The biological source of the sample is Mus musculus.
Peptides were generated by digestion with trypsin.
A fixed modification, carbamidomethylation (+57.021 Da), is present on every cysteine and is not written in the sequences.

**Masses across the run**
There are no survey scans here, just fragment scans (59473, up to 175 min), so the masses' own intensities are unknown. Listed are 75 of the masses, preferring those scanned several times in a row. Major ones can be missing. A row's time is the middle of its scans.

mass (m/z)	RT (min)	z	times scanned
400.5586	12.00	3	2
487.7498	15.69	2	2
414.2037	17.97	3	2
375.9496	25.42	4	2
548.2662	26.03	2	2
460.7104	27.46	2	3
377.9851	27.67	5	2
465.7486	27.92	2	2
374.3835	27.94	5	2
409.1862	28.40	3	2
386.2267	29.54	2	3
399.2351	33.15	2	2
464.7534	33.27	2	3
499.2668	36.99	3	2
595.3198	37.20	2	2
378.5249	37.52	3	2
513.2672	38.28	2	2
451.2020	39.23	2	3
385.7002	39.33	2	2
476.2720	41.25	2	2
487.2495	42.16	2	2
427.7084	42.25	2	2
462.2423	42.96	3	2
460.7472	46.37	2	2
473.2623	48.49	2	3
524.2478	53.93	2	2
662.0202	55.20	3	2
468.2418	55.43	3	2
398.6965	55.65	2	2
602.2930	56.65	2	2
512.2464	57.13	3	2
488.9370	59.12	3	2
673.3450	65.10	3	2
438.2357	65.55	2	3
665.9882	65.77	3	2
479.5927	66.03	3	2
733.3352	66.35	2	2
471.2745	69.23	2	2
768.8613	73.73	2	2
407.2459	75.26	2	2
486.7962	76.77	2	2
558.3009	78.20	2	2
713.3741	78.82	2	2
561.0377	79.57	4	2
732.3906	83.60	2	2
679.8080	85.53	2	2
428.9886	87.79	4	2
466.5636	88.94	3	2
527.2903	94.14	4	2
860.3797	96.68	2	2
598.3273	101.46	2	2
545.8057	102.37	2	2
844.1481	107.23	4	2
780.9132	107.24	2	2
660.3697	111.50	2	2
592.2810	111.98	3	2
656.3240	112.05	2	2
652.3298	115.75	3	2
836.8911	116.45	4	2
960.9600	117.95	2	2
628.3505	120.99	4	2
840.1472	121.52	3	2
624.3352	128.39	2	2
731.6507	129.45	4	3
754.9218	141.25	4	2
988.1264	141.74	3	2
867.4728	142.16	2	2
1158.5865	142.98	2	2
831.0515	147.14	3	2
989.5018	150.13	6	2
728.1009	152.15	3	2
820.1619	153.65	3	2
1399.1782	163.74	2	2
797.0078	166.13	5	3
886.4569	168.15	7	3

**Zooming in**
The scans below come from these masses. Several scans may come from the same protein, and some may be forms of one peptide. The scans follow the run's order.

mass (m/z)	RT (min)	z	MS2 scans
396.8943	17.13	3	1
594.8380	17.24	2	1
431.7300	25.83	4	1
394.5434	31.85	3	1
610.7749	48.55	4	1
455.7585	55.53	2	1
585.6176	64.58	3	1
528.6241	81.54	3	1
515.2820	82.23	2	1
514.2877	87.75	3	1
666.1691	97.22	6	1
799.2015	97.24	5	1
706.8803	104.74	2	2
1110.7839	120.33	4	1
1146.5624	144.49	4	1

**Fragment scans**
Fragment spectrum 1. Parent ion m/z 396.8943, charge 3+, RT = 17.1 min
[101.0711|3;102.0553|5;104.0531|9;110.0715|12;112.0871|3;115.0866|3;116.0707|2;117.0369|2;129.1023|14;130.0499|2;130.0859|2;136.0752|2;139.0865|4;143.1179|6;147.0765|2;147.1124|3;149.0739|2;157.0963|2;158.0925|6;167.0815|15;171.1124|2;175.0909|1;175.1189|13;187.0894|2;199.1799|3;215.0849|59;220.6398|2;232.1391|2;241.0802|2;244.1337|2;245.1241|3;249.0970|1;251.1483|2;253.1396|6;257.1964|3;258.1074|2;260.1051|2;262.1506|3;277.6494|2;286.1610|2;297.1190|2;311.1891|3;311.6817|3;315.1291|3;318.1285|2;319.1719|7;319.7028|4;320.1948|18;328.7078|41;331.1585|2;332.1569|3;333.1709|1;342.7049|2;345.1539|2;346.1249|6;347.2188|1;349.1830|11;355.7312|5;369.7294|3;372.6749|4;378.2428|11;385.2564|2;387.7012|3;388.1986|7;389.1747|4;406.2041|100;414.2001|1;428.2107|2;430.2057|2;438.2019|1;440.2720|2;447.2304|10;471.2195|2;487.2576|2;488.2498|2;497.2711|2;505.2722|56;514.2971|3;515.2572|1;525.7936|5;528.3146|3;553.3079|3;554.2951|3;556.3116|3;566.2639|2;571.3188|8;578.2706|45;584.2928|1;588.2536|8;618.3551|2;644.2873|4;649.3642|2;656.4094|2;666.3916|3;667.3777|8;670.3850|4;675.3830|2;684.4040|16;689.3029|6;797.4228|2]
Explained peaks: 175.12 = y1 +R, 262.15 = y2 +S, 349.18 = y3 +S, 406.20 = y4 +G, 505.27 = y5 +V, 253.14 = y5++, 618.36 = y6 +I, 675.38 = y7 +G, 257.20 = b2 +KK, 129.10 = b2++, 385.26 = b3 +Q, 514.30 = b4 +E, 571.32 = b5 +G, 286.16 = b5++, 684.40 = b6 +I, 342.70 = b6++, 158.09 = y1-NH3, 245.12 = y2-NH3, 332.16 = y3-NH3, 389.17 = y4-NH3, 487.26 = y5-H2O, 488.25 = y5-NH3, 244.13 = y5-H2O++, 497.27 = b4-NH3, 553.31 = b5-H2O, 554.30 = b5-NH3, 277.65 = b5-NH3++, 666.39 = b6-H2O, 667.38 = b6-NH3, 656.41 = a6, 143.12 = internal GI-CO, 157.10 = internal VG, 171.11 = internal GI, 258.11 = internal QE, 297.12 = internal QEG-H2O, 315.13 = internal QEG, 331.16 = internal VGSS, 428.21 = internal QEGI, 101.07 = imm. Q, 102.06 = imm. E, 112.09 = imm. R-NH3
Top hit: KKQEGIVGSSR
Assignment confidence: 99%
From: H(+)/Cl(-) exchange transporter 3 (Clcn3, P51791)

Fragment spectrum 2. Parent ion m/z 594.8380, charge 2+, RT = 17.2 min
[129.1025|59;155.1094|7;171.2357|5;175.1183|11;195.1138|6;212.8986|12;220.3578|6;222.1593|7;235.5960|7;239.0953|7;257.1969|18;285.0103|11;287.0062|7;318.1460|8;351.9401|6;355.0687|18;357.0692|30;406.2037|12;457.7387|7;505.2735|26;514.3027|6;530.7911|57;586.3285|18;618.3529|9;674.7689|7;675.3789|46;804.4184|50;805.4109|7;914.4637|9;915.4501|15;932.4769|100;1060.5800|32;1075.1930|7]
Same neutral mass as scan 1, at another charge and at about the same time. The peaks in common include scan 1's b2, b4, y1, y4, y5, y6 and y7.
Explained peaks: 175.12 = y1 +R, 406.20 = y4 +GSS, 505.27 = y5 +V, 618.35 = y6 +I, 675.38 = y7 +G, 804.42 = y8 +E, 932.48 = y9 +Q, 1060.58 = y10 +K, 530.79 = y10++, 257.20 = b2 +KK, 514.30 = b4 +QE, 914.46 = y9-H2O, 915.45 = y9-NH3, 457.74 = y9-H2O++, 586.33 = precursor-NH3++
Top hit: KKQEGIVGSSR
Assignment confidence: 99%
From: H(+)/Cl(-) exchange transporter 3 (Clcn3, P51791)

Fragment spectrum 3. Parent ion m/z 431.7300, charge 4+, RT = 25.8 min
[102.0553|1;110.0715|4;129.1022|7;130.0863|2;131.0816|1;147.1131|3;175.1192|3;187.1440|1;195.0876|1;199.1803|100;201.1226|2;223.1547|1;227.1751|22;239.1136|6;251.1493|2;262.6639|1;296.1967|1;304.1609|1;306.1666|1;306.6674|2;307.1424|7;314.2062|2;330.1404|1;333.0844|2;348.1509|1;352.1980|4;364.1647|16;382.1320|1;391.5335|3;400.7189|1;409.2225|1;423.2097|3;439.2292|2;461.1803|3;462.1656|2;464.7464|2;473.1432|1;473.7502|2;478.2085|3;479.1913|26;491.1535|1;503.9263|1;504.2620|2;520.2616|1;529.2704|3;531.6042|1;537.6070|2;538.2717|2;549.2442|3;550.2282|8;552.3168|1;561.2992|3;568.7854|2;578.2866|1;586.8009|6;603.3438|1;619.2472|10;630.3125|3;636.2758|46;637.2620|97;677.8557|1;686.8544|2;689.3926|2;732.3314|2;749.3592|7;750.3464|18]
Explained peaks: 175.12 = y1 +R, 304.16 = y2 +E, 561.30 = y4 +EK, 689.39 = y5 +K, 473.75 = y7++ +EQ, 538.27 = y8++ +E, 586.80 = y9++ +P, 391.53 = y9+++, 630.31 = y10++ +S, 686.85 = y11++ +L, 503.93 = y12+++ +H, 537.61 = y13+++ +T, 352.20 = b3 +ITH, 552.32 = b5 +LS, 400.72 = y6-NH3++, 464.75 = y7-H2O++, 529.27 = y8-H2O++, 578.29 = y9-NH3++, 677.86 = y11-H2O++, 187.14 = a2, 102.06 = imm. E, 110.07 = imm. H, 504.26 = y12+++ iso1
Top hit: ITHLSPEEQKEKER
Assignment confidence: 90%
From: Polypeptide N-acetylgalactosaminyltransferase 3 (Galnt3, P70419)

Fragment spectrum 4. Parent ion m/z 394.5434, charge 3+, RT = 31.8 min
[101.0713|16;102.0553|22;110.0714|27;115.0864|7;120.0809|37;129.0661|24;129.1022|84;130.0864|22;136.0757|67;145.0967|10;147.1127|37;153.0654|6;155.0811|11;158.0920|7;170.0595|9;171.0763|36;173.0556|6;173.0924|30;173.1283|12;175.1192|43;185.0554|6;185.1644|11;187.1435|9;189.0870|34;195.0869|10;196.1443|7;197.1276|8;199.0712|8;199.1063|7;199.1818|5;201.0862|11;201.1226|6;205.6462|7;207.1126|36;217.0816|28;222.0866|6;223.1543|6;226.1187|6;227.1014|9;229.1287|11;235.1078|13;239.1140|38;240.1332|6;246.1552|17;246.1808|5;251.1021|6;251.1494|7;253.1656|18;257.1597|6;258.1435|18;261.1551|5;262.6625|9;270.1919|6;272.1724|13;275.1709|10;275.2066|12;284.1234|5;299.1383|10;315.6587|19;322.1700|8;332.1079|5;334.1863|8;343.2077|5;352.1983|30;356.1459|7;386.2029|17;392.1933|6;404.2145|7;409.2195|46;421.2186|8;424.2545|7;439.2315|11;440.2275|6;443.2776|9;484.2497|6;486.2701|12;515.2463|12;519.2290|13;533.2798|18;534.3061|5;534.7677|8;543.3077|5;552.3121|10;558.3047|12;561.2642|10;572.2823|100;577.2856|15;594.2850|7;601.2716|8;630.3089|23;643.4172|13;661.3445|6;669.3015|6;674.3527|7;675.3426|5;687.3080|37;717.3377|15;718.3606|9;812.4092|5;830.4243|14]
Relative to scan 3, the neutral mass is about 542.28 Da lighter. Recurring here: that scan's b3 and b5. Moved by the same mass, divided by the ion's charge: scan 3's y5 to 147.11 (y1 here), y9++ to 315.66 (y5++ here).
Explained peaks: 147.11 = y1 +K, 275.17 = y2 +Q, 404.21 = y3 +E, 630.31 = y5 +PE, 315.66 = y5++, 717.34 = y6 +S, 830.42 = y7 +L, 484.25 = y8++ +H, 534.77 = y9++ +T, 352.20 = b3 +ITH, 552.31 = b5 +LS, 129.10 = y1-H2O, 130.09 = y1-NH3, 257.16 = y2-H2O, 258.14 = y2-NH3, 386.20 = y3-H2O, 515.25 = y4-H2O, 812.41 = y7-H2O, 197.13 = b2-H2O, 334.19 = b3-H2O, 534.31 = b5-H2O, 187.14 = a2, 356.15 = internal PEE, 439.23 = internal THLS, 101.07 = imm. Q, 102.06 = imm. E, 110.07 = imm. H
Top hit: ITHLSPEEQK
Assignment confidence: 99%
From: Polypeptide N-acetylgalactosaminyltransferase 3 (Galnt3, P70419)

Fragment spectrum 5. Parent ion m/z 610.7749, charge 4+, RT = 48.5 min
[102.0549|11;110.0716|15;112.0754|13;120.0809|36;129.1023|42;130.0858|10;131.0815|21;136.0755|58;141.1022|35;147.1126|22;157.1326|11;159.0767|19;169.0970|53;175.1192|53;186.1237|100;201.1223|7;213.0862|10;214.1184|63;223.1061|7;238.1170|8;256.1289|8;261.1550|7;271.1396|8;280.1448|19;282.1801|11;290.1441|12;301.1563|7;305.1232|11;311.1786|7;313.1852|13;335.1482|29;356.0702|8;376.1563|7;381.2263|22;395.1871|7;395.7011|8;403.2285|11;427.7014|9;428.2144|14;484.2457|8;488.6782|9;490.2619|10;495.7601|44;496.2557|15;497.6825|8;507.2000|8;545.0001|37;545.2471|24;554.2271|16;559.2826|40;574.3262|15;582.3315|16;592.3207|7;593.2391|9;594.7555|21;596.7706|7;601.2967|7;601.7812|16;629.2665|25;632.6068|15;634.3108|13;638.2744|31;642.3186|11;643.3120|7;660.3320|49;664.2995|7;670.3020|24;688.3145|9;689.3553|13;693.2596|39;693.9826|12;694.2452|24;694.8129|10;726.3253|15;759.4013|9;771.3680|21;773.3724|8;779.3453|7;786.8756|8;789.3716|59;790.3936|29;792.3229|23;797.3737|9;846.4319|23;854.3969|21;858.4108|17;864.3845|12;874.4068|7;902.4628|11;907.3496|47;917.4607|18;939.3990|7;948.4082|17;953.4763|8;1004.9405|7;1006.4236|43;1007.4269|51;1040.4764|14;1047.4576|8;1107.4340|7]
Explained peaks: no assignments
Top hit: unknown

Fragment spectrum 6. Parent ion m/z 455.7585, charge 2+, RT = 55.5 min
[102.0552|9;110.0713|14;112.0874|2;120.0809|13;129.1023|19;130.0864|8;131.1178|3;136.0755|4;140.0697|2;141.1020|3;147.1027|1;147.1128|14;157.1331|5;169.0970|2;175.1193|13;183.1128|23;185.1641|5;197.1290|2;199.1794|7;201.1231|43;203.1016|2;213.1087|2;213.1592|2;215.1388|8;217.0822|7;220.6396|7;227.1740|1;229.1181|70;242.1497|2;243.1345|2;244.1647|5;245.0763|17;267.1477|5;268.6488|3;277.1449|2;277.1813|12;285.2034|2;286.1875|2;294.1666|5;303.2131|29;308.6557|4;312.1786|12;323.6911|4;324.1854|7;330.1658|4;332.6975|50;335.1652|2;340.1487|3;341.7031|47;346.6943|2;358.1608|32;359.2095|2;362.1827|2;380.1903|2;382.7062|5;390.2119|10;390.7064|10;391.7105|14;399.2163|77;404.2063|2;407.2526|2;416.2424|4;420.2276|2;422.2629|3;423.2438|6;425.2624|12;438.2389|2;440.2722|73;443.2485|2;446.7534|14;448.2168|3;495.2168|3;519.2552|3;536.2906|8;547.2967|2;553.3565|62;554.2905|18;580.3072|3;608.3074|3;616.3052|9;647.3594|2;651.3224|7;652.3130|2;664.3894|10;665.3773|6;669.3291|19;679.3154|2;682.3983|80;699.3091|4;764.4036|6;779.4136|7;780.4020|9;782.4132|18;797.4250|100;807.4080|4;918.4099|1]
Explained peaks: 147.11 = y1 +K, 303.21 = y2 +R, 553.36 = y4 +HI, 277.18 = y4++, 797.43 = y6 +ED, 399.22 = y6++, 243.13 = b2 +LE, 358.16 = b3 +D, 495.22 = b4 +H, 608.31 = b5 +I, 764.40 = b6 +R, 382.71 = b6++, 129.10 = y1-H2O, 130.09 = y1-NH3, 285.20 = y2-H2O, 286.19 = y2-NH3, 779.41 = y6-H2O, 780.40 = y6-NH3, 390.21 = y6-H2O++, 390.71 = y6-NH3++, 340.15 = b3-H2O, 215.14 = a2, 330.17 = a3, 580.31 = a5, 446.75 = precursor-H2O++, 407.25 = internal HIR, 102.06 = imm. E, 110.07 = imm. H, 112.09 = imm. R-NH3
Top hit: LEDHIRK
Assignment confidence: 85%
Other possibilities: ILEDHRK (confidence 10%)
More than one sequence is compatible with the scan.
From: Apolipoprotein L 11b (Apol11b, E9PUZ0)

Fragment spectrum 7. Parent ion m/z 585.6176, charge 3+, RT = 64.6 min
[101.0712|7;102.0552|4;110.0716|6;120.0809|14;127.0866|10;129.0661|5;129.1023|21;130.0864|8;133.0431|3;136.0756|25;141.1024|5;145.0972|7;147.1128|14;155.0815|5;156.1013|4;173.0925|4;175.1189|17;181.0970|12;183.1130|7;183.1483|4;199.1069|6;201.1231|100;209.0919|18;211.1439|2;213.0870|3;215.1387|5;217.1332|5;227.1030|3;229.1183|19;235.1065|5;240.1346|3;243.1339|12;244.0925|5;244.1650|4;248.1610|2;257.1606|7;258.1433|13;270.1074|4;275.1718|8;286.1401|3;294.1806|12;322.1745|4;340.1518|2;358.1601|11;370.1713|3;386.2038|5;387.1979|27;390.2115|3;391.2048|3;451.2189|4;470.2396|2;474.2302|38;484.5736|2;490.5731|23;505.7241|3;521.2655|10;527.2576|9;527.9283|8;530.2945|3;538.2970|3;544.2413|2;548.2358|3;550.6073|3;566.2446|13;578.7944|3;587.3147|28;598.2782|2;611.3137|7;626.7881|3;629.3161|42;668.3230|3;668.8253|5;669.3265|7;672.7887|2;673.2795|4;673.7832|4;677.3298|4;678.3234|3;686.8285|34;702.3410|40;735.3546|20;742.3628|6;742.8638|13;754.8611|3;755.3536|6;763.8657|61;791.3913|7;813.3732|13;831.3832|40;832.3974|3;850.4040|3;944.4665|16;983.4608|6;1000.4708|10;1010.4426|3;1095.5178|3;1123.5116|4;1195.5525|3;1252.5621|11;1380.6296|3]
Explained peaks: 147.11 = y1 +K, 275.17 = y2 +Q, 677.33 = y5 +CIE, 1000.47 = y8 +PPE, 578.79 = y9++ +R, 629.32 = y10++ +T, 686.83 = y11++ +D, 735.35 = y12++ +P, 490.57 = y12+++, 763.87 = y13++ +G, 229.12 = b2 +DL, 286.14 = b3 +G, 129.10 = y1-H2O, 130.09 = y1-NH3, 257.16 = y2-H2O, 386.20 = y3-H2O, 983.46 = y8-NH3, 678.32 = y11-NH3++, 754.86 = y13-H2O++, 201.12 = a2, 258.14 = a3, 270.11 = internal GPD, 101.07 = imm. Q, 102.06 = imm. E, 133.04 = imm. C(cam)
Top hit: DLGPDTRPPECIEQK
Assignment confidence: 99%
From: Polypeptide N-acetylgalactosaminyltransferase 3 (Galnt3, P70419)
Likely interfering peptide: EPIEDLSPDR, 2+, precursor 585.79. Ions: 175.12 = y1, 227.10 = b2, 387.20 = y3, 474.23 = y4, 587.31 = y5, 702.34 = y6, 831.38 = y7, 944.47 = y8

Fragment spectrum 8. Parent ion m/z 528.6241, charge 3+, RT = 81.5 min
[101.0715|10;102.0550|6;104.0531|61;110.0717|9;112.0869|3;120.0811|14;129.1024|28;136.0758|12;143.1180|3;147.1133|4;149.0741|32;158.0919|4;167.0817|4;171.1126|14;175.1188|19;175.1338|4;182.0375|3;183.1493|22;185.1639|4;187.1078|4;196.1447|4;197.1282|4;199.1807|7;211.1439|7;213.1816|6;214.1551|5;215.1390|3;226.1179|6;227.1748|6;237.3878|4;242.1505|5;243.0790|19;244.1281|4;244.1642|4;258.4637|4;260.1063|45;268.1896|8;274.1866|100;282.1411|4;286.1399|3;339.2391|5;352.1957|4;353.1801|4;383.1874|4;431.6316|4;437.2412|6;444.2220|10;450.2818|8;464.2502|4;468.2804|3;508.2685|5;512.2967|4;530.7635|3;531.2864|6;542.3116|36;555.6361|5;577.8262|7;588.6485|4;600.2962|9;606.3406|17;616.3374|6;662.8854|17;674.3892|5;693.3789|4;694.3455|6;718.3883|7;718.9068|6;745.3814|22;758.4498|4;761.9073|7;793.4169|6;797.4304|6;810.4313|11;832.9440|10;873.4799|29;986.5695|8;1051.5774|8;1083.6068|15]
Explained peaks: 175.12 = y1 +R, 274.19 = y2 +V, 616.34 = y5 +NID, 745.38 = y6 +E, 873.48 = y7 +K, 437.24 = y7++, 986.57 = y8 +I, 1083.61 = y9 +P, 542.31 = y9++, 577.83 = y10++ +A, 606.34 = y11++ +G, 662.89 = y12++ +I, 260.11 = b2 +MQ, 158.09 = y1-NH3, 718.39 = y13-NH3++, 243.08 = b2-NH3, 693.38 = b7-H2O, 143.12 = internal IG-CO, 171.11 = internal IG, 183.15 = internal PI-CO, 211.14 = internal PI, 214.16 = internal QI-CO, 226.12 = internal GAP, 242.15 = internal QI, 339.24 = internal PIK, 468.28 = internal PIKE, 101.07 = imm. Q, 102.06 = imm. E, 104.05 = imm. M, 112.09 = imm. R-NH3
Top hit: MQIGAPIKENIDVR
Assignment confidence: 99%
From: Polypeptide N-acetylgalactosaminyltransferase 3 (Galnt3, P70419)

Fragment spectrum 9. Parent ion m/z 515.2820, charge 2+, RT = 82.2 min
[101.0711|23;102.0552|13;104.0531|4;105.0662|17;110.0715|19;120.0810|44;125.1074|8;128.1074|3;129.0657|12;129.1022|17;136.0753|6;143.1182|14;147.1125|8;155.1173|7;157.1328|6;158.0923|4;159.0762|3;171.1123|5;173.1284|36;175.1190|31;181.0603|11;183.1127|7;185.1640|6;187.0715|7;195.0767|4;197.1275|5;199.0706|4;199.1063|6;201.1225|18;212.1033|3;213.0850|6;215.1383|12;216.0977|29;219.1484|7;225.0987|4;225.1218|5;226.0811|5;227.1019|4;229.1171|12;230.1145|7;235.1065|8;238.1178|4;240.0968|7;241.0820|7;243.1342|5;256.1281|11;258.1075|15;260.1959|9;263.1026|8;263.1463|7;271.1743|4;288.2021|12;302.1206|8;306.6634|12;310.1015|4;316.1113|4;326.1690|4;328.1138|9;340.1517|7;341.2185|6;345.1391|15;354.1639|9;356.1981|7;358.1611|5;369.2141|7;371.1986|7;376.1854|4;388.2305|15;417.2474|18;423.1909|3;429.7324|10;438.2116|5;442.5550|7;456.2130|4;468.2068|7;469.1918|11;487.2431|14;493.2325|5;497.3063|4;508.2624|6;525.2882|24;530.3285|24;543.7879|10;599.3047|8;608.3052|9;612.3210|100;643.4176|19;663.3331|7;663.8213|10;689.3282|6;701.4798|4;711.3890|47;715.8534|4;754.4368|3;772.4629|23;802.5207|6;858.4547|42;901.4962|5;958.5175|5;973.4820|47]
Explained peaks: 175.12 = y1 +R, 288.20 = y2 +L, 417.25 = y3 +E, 530.33 = y4 +I, 643.42 = y5 +L, 772.46 = y6 +E, 901.50 = y7 +E, 958.52 = y8 +G, 129.07 = b2 +AG, 258.11 = b3 +E, 158.09 = y1-NH3, 271.17 = y2-NH3, 754.44 = y6-H2O, 240.10 = b3-H2O, 101.07 = a2, 230.11 = a3, 102.06 = imm. E
Top hit: AGEELIELR
Assignment confidence: 99%
From: MISP family member 3 (Misp3, A0A087WQ89)

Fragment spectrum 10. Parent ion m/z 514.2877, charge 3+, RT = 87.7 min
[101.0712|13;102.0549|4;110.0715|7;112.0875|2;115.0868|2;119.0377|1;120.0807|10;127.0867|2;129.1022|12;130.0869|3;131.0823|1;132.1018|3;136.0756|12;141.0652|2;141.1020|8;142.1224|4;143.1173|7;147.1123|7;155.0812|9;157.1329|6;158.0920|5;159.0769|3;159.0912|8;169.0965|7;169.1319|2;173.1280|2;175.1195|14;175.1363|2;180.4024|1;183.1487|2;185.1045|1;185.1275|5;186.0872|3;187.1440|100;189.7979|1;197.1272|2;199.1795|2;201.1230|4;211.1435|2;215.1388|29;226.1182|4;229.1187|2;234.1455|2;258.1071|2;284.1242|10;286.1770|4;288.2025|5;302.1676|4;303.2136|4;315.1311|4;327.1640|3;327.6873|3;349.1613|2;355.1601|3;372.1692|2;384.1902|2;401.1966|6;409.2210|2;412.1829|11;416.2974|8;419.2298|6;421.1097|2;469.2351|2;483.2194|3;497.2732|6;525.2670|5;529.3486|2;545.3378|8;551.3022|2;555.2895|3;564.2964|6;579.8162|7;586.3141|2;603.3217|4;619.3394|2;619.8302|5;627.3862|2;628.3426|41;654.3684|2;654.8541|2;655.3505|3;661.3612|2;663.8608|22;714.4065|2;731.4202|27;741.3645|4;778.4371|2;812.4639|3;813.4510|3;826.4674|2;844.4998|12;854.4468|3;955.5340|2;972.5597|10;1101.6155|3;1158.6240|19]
Explained peaks: 147.11 = y1 +K, 303.21 = y2 +R, 416.30 = y3 +I, 545.34 = y4 +E, 731.42 = y5 +W, 844.50 = y6 +I, 972.56 = y7 +Q, 551.30 = y8++ +E, 1158.62 = y9 +G, 579.82 = y9++, 628.34 = y10++ +P, 419.23 = y10+++, 663.86 = y11++ +A, 215.14 = b2 +TI, 286.18 = b3 +A, 129.10 = y1-H2O, 130.09 = y1-NH3, 955.53 = y7-NH3, 619.34 = y10-H2O++, 619.83 = y10-NH3++, 654.85 = y11-H2O++, 655.35 = y11-NH3++, 197.13 = b2-H2O, 187.14 = a2, 127.09 = internal PG-CO, 141.10 = internal AP-CO, 155.08 = internal PG, 157.13 = internal IA-CO, 169.10 = internal AP, 185.13 = internal IA, 226.12 = internal APG, 258.11 = internal EQ, 284.12 = internal PGE, 315.13 = internal GEQ, 355.16 = internal APGE, 412.18 = internal PGEQ, 525.27 = internal PGEQI, 101.07 = imm. Q, 102.05 = imm. E, 112.09 = imm. R-NH3, 159.09 = imm. W
Top hit: TIAPGEQIWEIRK
Assignment confidence: 99%
From: Polypeptide N-acetylgalactosaminyltransferase 3 (Galnt3, P70419)

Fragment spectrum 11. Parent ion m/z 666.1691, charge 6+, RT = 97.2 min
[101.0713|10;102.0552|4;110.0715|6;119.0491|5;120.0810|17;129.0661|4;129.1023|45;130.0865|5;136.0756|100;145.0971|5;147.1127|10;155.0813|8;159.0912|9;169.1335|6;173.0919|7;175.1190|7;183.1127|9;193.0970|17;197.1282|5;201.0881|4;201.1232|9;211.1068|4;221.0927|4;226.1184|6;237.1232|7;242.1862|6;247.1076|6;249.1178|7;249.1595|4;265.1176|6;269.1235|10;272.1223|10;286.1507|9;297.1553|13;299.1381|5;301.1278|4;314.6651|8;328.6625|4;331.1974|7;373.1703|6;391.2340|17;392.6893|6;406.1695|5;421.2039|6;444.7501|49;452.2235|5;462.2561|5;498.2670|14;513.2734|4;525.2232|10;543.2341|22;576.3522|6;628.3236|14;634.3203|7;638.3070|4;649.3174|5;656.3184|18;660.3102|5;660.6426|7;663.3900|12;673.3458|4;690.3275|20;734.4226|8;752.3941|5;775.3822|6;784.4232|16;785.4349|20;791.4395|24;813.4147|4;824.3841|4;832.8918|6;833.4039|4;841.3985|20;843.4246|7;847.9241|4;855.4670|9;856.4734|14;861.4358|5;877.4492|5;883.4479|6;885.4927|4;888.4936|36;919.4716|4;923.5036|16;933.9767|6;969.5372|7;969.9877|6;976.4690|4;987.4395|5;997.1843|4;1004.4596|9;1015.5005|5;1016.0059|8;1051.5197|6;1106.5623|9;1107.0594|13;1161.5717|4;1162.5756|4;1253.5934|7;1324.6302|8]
Explained peaks: 147.11 = y1 +K, 391.23 = y3 +PF, 576.35 = y5 +GK, 734.42 = y7 +AS, 791.44 = y8 +G, 888.49 = y9 +P, 444.75 = y9++, 877.45 = y17++, 1106.56 = y21++, 286.15 = b2 +ER, 543.23 = b4 +PC, 272.12 = b4++, 656.32 = b5 +L, 328.66 = b5++, 392.69 = b6++ +Q, 841.40 = b7 +G, 421.20 = b7++, 1004.46 = b8 +Y, 129.10 = y1-H2O, 130.09 = y1-NH3, 269.12 = b2-NH3, 525.22 = b4-H2O, 638.31 = b5-H2O, 987.44 = b8-NH3, 102.06 = a1, 628.32 = a5, 976.47 = a8, 129.07 = internal GA, 145.10 = internal TA-CO, 155.08 = internal PG, 169.13 = internal PV-CO, 173.09 = internal TA, 193.10 = internal GY-CO, 197.13 = internal PV, 201.09 = internal AE, 221.09 = internal GY, 226.12 = internal PQ, 237.12 = internal YT-CO, 242.19 = internal LK, 247.11 = internal YT-H2O, 265.12 = internal YT, 297.16 = internal APGA, 373.17 = internal TAAE, 498.27 = internal PGASGK, 101.07 = imm. Q, 120.08 = imm. F, 136.08 = imm. Y, 1107.06 = y21++ iso1
Top hit: ERPCLQGYYTAAELKPVFDRPPQDSNAPGASGKPFK
Assignment confidence: 90%
From: Polypeptide N-acetylgalactosaminyltransferase 3 (Galnt3, P70419)

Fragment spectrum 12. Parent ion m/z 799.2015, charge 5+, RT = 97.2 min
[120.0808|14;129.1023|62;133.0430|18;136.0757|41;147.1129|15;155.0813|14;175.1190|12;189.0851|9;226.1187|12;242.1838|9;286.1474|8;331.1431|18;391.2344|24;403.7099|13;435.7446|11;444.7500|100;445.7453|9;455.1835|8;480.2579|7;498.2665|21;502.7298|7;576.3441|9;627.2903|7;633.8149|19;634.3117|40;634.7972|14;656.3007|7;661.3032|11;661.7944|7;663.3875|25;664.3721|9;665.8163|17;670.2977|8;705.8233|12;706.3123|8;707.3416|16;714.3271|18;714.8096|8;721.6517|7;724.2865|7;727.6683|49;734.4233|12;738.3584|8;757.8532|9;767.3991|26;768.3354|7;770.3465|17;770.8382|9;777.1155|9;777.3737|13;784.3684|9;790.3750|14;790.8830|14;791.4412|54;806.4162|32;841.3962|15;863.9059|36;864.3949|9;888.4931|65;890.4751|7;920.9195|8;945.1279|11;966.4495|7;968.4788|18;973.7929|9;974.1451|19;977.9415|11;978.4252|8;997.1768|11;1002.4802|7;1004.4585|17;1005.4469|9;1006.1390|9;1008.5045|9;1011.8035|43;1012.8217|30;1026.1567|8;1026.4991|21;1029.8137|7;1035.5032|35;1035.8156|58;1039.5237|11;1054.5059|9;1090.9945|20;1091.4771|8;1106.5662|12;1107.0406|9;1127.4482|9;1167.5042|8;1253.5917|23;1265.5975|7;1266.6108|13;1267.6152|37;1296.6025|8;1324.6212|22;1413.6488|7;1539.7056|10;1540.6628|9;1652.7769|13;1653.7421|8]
The same neutral mass as scan 11, in a different charge state and at about the same time. The peaks in common include scan 11's y1, y3, y5, y7, y8, y9, y9++ and y21++.
Explained peaks: 147.11 = y1 +K, 391.23 = y3 +PF, 576.34 = y5 +GK, 663.39 = y6 +S, 734.42 = y7 +A, 791.44 = y8 +G, 888.49 = y9 +P, 444.75 = y9++, 1008.50 = y19++, 1106.57 = y21++ +PV, 286.15 = b2 +ER, 784.37 = b6, 841.40 = b7 +G, 1004.46 = b8 +Y, 502.73 = b8++, 1167.50 = b9 +Y, 634.80 = b10++ +T, 670.30 = b11++ +A, 705.82 = b12++ +A, 1539.71 = b13 +E, 770.35 = b13++, 1652.78 = b14 +L, 973.79 = b25+++, 1011.80 = b26+++ +N, 1035.50 = b27+++ +A, 129.10 = y1-H2O, 435.74 = y9-H2O++, 790.88 = y16-NH3++, 661.30 = b11-H2O++, 661.79 = b11-NH3++, 226.12 = internal APG, 498.27 = internal PGASGK, 120.08 = imm. F, 133.04 = imm. C(cam), 136.08 = imm. Y
Top hit: ERPCLQGYYTAAELKPVFDRPPQDSNAPGASGKPFK
Assignment confidence: 99%
From: Polypeptide N-acetylgalactosaminyltransferase 3 (Galnt3, P70419)

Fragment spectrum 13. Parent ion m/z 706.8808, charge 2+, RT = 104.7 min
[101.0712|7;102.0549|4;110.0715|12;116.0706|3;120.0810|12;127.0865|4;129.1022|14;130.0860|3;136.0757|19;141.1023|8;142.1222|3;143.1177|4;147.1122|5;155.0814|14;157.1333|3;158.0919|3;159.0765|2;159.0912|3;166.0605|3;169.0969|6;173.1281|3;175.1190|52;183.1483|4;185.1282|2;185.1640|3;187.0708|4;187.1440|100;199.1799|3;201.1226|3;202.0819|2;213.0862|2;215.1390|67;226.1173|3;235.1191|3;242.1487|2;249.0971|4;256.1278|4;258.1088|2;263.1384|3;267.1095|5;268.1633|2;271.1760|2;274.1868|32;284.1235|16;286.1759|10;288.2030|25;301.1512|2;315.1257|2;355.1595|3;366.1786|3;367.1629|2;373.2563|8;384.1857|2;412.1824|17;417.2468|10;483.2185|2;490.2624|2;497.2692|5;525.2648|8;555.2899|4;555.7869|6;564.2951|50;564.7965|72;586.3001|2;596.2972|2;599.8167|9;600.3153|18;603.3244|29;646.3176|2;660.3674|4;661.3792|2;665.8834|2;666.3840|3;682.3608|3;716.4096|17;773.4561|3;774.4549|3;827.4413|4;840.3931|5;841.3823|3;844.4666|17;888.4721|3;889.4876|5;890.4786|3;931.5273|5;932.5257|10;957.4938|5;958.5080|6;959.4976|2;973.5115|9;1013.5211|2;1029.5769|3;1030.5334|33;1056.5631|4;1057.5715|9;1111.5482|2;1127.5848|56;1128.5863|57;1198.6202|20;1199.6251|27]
Against scan 10, this peptide measures about 128.09 Da lighter. Recurring here: scan 10's b2 and b3. Moved by the same mass: that scan's y2 to 175.12 (y1 here), y3 to 288.20 (y2 here), y4 to 417.25 (y3 here), y5 to 603.32 (y4 here), y6 to 716.41 (y5 here).
Explained peaks: 175.12 = y1 +R, 288.20 = y2 +I, 417.25 = y3 +E, 603.32 = y4 +W, 716.41 = y5 +I, 844.47 = y6 +Q, 973.51 = y7 +E, 1030.53 = y8 +G, 1127.58 = y9 +P, 564.30 = y9++, 1198.62 = y10 +A, 599.82 = y10++, 215.14 = b2 +TI, 286.18 = b3 +A, 158.09 = y1-NH3, 271.18 = y2-NH3, 586.30 = y4-NH3, 827.44 = y6-NH3, 555.29 = y9-H2O++, 555.79 = y9-NH3++, 268.16 = b3-H2O, 187.14 = a2, 127.09 = internal PG-CO, 141.10 = internal AP-CO, 155.08 = internal PG, 157.13 = internal IA-CO, 159.08 = internal GE-CO, 169.10 = internal AP, 185.13 = internal IA, 187.07 = internal GE, 226.12 = internal APG, 242.15 = internal QI, 258.11 = internal EQ, 284.12 = internal PGE, 355.16 = internal APGE, 412.18 = internal PGEQ, 525.26 = internal PGEQI, 101.07 = imm. Q, 102.05 = imm. E, 159.09 = imm. W, 1128.59 = y9 iso1, 1199.63 = y10 iso1
Top hit: TIAPGEQIWEIR
Assignment confidence: 99%
From: Polypeptide N-acetylgalactosaminyltransferase 3 (Galnt3, P70419)

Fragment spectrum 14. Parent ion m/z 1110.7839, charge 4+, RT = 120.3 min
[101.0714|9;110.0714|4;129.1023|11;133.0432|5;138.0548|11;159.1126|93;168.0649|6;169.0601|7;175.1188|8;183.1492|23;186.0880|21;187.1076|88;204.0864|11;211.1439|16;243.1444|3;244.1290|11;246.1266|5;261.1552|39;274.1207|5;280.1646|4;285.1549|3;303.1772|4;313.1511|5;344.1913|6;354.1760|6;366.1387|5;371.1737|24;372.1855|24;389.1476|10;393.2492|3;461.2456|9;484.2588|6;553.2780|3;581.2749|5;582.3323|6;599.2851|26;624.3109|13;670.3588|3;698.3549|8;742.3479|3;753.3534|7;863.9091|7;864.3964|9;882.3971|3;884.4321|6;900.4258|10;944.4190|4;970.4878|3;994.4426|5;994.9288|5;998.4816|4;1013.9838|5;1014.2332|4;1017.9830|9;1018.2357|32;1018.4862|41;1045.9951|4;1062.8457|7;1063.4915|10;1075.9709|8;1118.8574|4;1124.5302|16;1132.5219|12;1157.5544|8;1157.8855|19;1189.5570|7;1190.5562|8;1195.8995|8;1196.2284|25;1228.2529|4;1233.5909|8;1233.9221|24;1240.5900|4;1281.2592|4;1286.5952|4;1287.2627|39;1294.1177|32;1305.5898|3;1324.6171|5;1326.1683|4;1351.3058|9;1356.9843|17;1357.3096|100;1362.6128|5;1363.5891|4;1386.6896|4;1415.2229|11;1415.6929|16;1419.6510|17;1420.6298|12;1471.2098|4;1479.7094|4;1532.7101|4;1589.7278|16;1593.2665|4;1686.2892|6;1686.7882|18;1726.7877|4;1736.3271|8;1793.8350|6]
Explained peaks: 175.12 = y1 +R, 303.18 = y2 +Q, 461.25 = y4 +SA, 624.31 = y5 +Y, 753.35 = y6 +E, 900.43 = y7 +F, 1063.49 = y8 +Y, 1305.59 = y10 +NQ, 1362.61 = y11 +G, 1419.65 = y12 +G, 1532.71 = y13 +L, 1589.73 = y14 +G, 1726.79 = y15 +H, 863.91 = y15++, 994.44 = y17++ +TC, 1075.97 = y18++ +Y, 1132.52 = y19++ +L, 1294.12 = y22++ +PLI, 1386.69 = y24++ +GK, 1593.27 = y28++, 1686.29 = y30++ +GE, 1124.53 = y30+++, 1157.55 = y31+++ +V, 1195.90 = y32+++ +D, 1233.59 = y33+++ +L, 1324.62 = y35+++ +LC, 1356.98 = y36+++ +P, 187.11 = b2 +SV, 244.13 = b3 +G, 372.19 = b4 +Q, 582.33 = b6 +PL, 742.35 = b7 +C, 882.40 = y7-H2O, 354.18 = b4-H2O, 159.11 = a2, 344.19 = a4, 243.14 = internal GGK, 285.15 = internal VGQ, 371.17 = internal PLC, 389.15 = internal CLD, 484.26 = internal PLCL, 599.29 = internal PLCLD, 698.35 = internal PLCLDV, 101.07 = imm. Q, 110.07 = imm. H, 133.04 = imm. C(cam), 1157.89 = y31+++ iso1, 1196.23 = y32+++ iso1, 1233.92 = y33+++ iso1, 1686.79 = y30++ iso1
Top hit: SVGQPLCLDVGENNQGGKPLILYTCHGLGGNQYFEYSAQR
Assignment confidence: 99%
From: Polypeptide N-acetylgalactosaminyltransferase 3 (Galnt3, P70419)

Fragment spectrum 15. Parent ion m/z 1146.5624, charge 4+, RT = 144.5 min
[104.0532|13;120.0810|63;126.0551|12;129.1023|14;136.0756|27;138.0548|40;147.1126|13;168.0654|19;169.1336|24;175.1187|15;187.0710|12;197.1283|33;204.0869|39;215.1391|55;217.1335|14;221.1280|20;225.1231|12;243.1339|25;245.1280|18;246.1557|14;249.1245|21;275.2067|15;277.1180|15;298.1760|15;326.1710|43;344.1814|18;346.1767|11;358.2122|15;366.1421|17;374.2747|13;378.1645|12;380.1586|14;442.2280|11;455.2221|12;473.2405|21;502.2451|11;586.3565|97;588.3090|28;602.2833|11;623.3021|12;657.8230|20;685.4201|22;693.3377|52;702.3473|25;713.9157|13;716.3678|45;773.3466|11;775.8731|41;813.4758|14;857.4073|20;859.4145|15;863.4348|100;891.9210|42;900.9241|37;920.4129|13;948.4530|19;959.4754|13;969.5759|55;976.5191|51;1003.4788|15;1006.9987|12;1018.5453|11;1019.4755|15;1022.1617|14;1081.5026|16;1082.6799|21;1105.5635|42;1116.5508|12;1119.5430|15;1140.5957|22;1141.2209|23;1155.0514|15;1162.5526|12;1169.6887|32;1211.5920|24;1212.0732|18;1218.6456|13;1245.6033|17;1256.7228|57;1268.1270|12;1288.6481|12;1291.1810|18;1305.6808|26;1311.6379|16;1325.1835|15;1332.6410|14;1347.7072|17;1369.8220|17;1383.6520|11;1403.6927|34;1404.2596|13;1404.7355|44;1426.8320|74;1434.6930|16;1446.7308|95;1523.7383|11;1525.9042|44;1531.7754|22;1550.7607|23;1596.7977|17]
Explained peaks: 175.12 = y1 +R, 246.16 = y2 +A, 588.31 = y5 +NEV, 716.37 = y6 +Q, 863.43 = y7 +F, 976.52 = y8 +I, 1105.56 = y9 +E, 1218.65 = y10 +L, 1305.68 = y11 +S, 1081.50 = y18++, 1155.05 = y19++ +F, 1211.59 = y20++ +L, 1268.13 = y21++ +I, 1446.73 = y24++ +PFL, 1531.78 = y26++ +GL, 243.13 = b2 +EI, 344.18 = b3 +T, 1332.64 = b34+++, 1288.65 = y11-NH3, 225.12 = b2-H2O, 326.17 = b3-H2O, 473.24 = b4-H2O, 602.28 = b5-H2O, 773.35 = b7-H2O, 215.14 = a2, 358.21 = internal LPF, 378.16 = internal TFE, 104.05 = imm. M, 120.08 = imm. F
Top hit: EITFENGEELTEEGLPFLILFHMKDDTESLEIFQNEVAR
Assignment confidence: 99%
From: Endoplasmic reticulum resident protein 44 (Erp44, Q9D1Q6)

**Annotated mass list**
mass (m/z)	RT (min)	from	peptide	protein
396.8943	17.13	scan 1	KKQEGIVGSSR	Clcn3
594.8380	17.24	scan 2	KKQEGIVGSSR	Clcn3
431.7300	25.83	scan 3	ITHLSPEEQKEKER	Galnt3
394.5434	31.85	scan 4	ITHLSPEEQK	Galnt3
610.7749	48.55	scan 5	unlabelled	-
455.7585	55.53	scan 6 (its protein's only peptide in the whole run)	LEDHIRK	Apol11b (rests on one peptide)
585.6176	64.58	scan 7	DLGPDTRPPECIEQK	Galnt3
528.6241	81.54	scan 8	MQIGAPIKENIDVR	Galnt3
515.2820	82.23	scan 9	AGEELIELR	Misp3
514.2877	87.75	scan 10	TIAPGEQIWEIRK	Galnt3
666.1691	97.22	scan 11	ERPCLQGYYTAAELKPVFDRPPQDSNAPGASGKPFK	Galnt3
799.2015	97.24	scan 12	ERPCLQGYYTAAELKPVFDRPPQDSNAPGASGKPFK	Galnt3
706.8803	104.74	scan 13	TIAPGEQIWEIR	Galnt3
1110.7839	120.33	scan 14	SVGQPLCLDVGENNQGGKPLILYTCHGLGGNQYFEYSAQR	Galnt3
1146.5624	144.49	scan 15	EITFENGEELTEEGLPFLILFHMKDDTESLEIFQNEVAR	Erp44

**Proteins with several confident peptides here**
- Scans 3, 4, 7, 8, 10, 11, 12, 13 and 14: 8 peptides of Polypeptide N-acetylgalactosaminyltransferase 3 (Galnt3, P70419). These scans cover residues 80-143, 163-177, 511-550 and 581-593 of its 633 residues.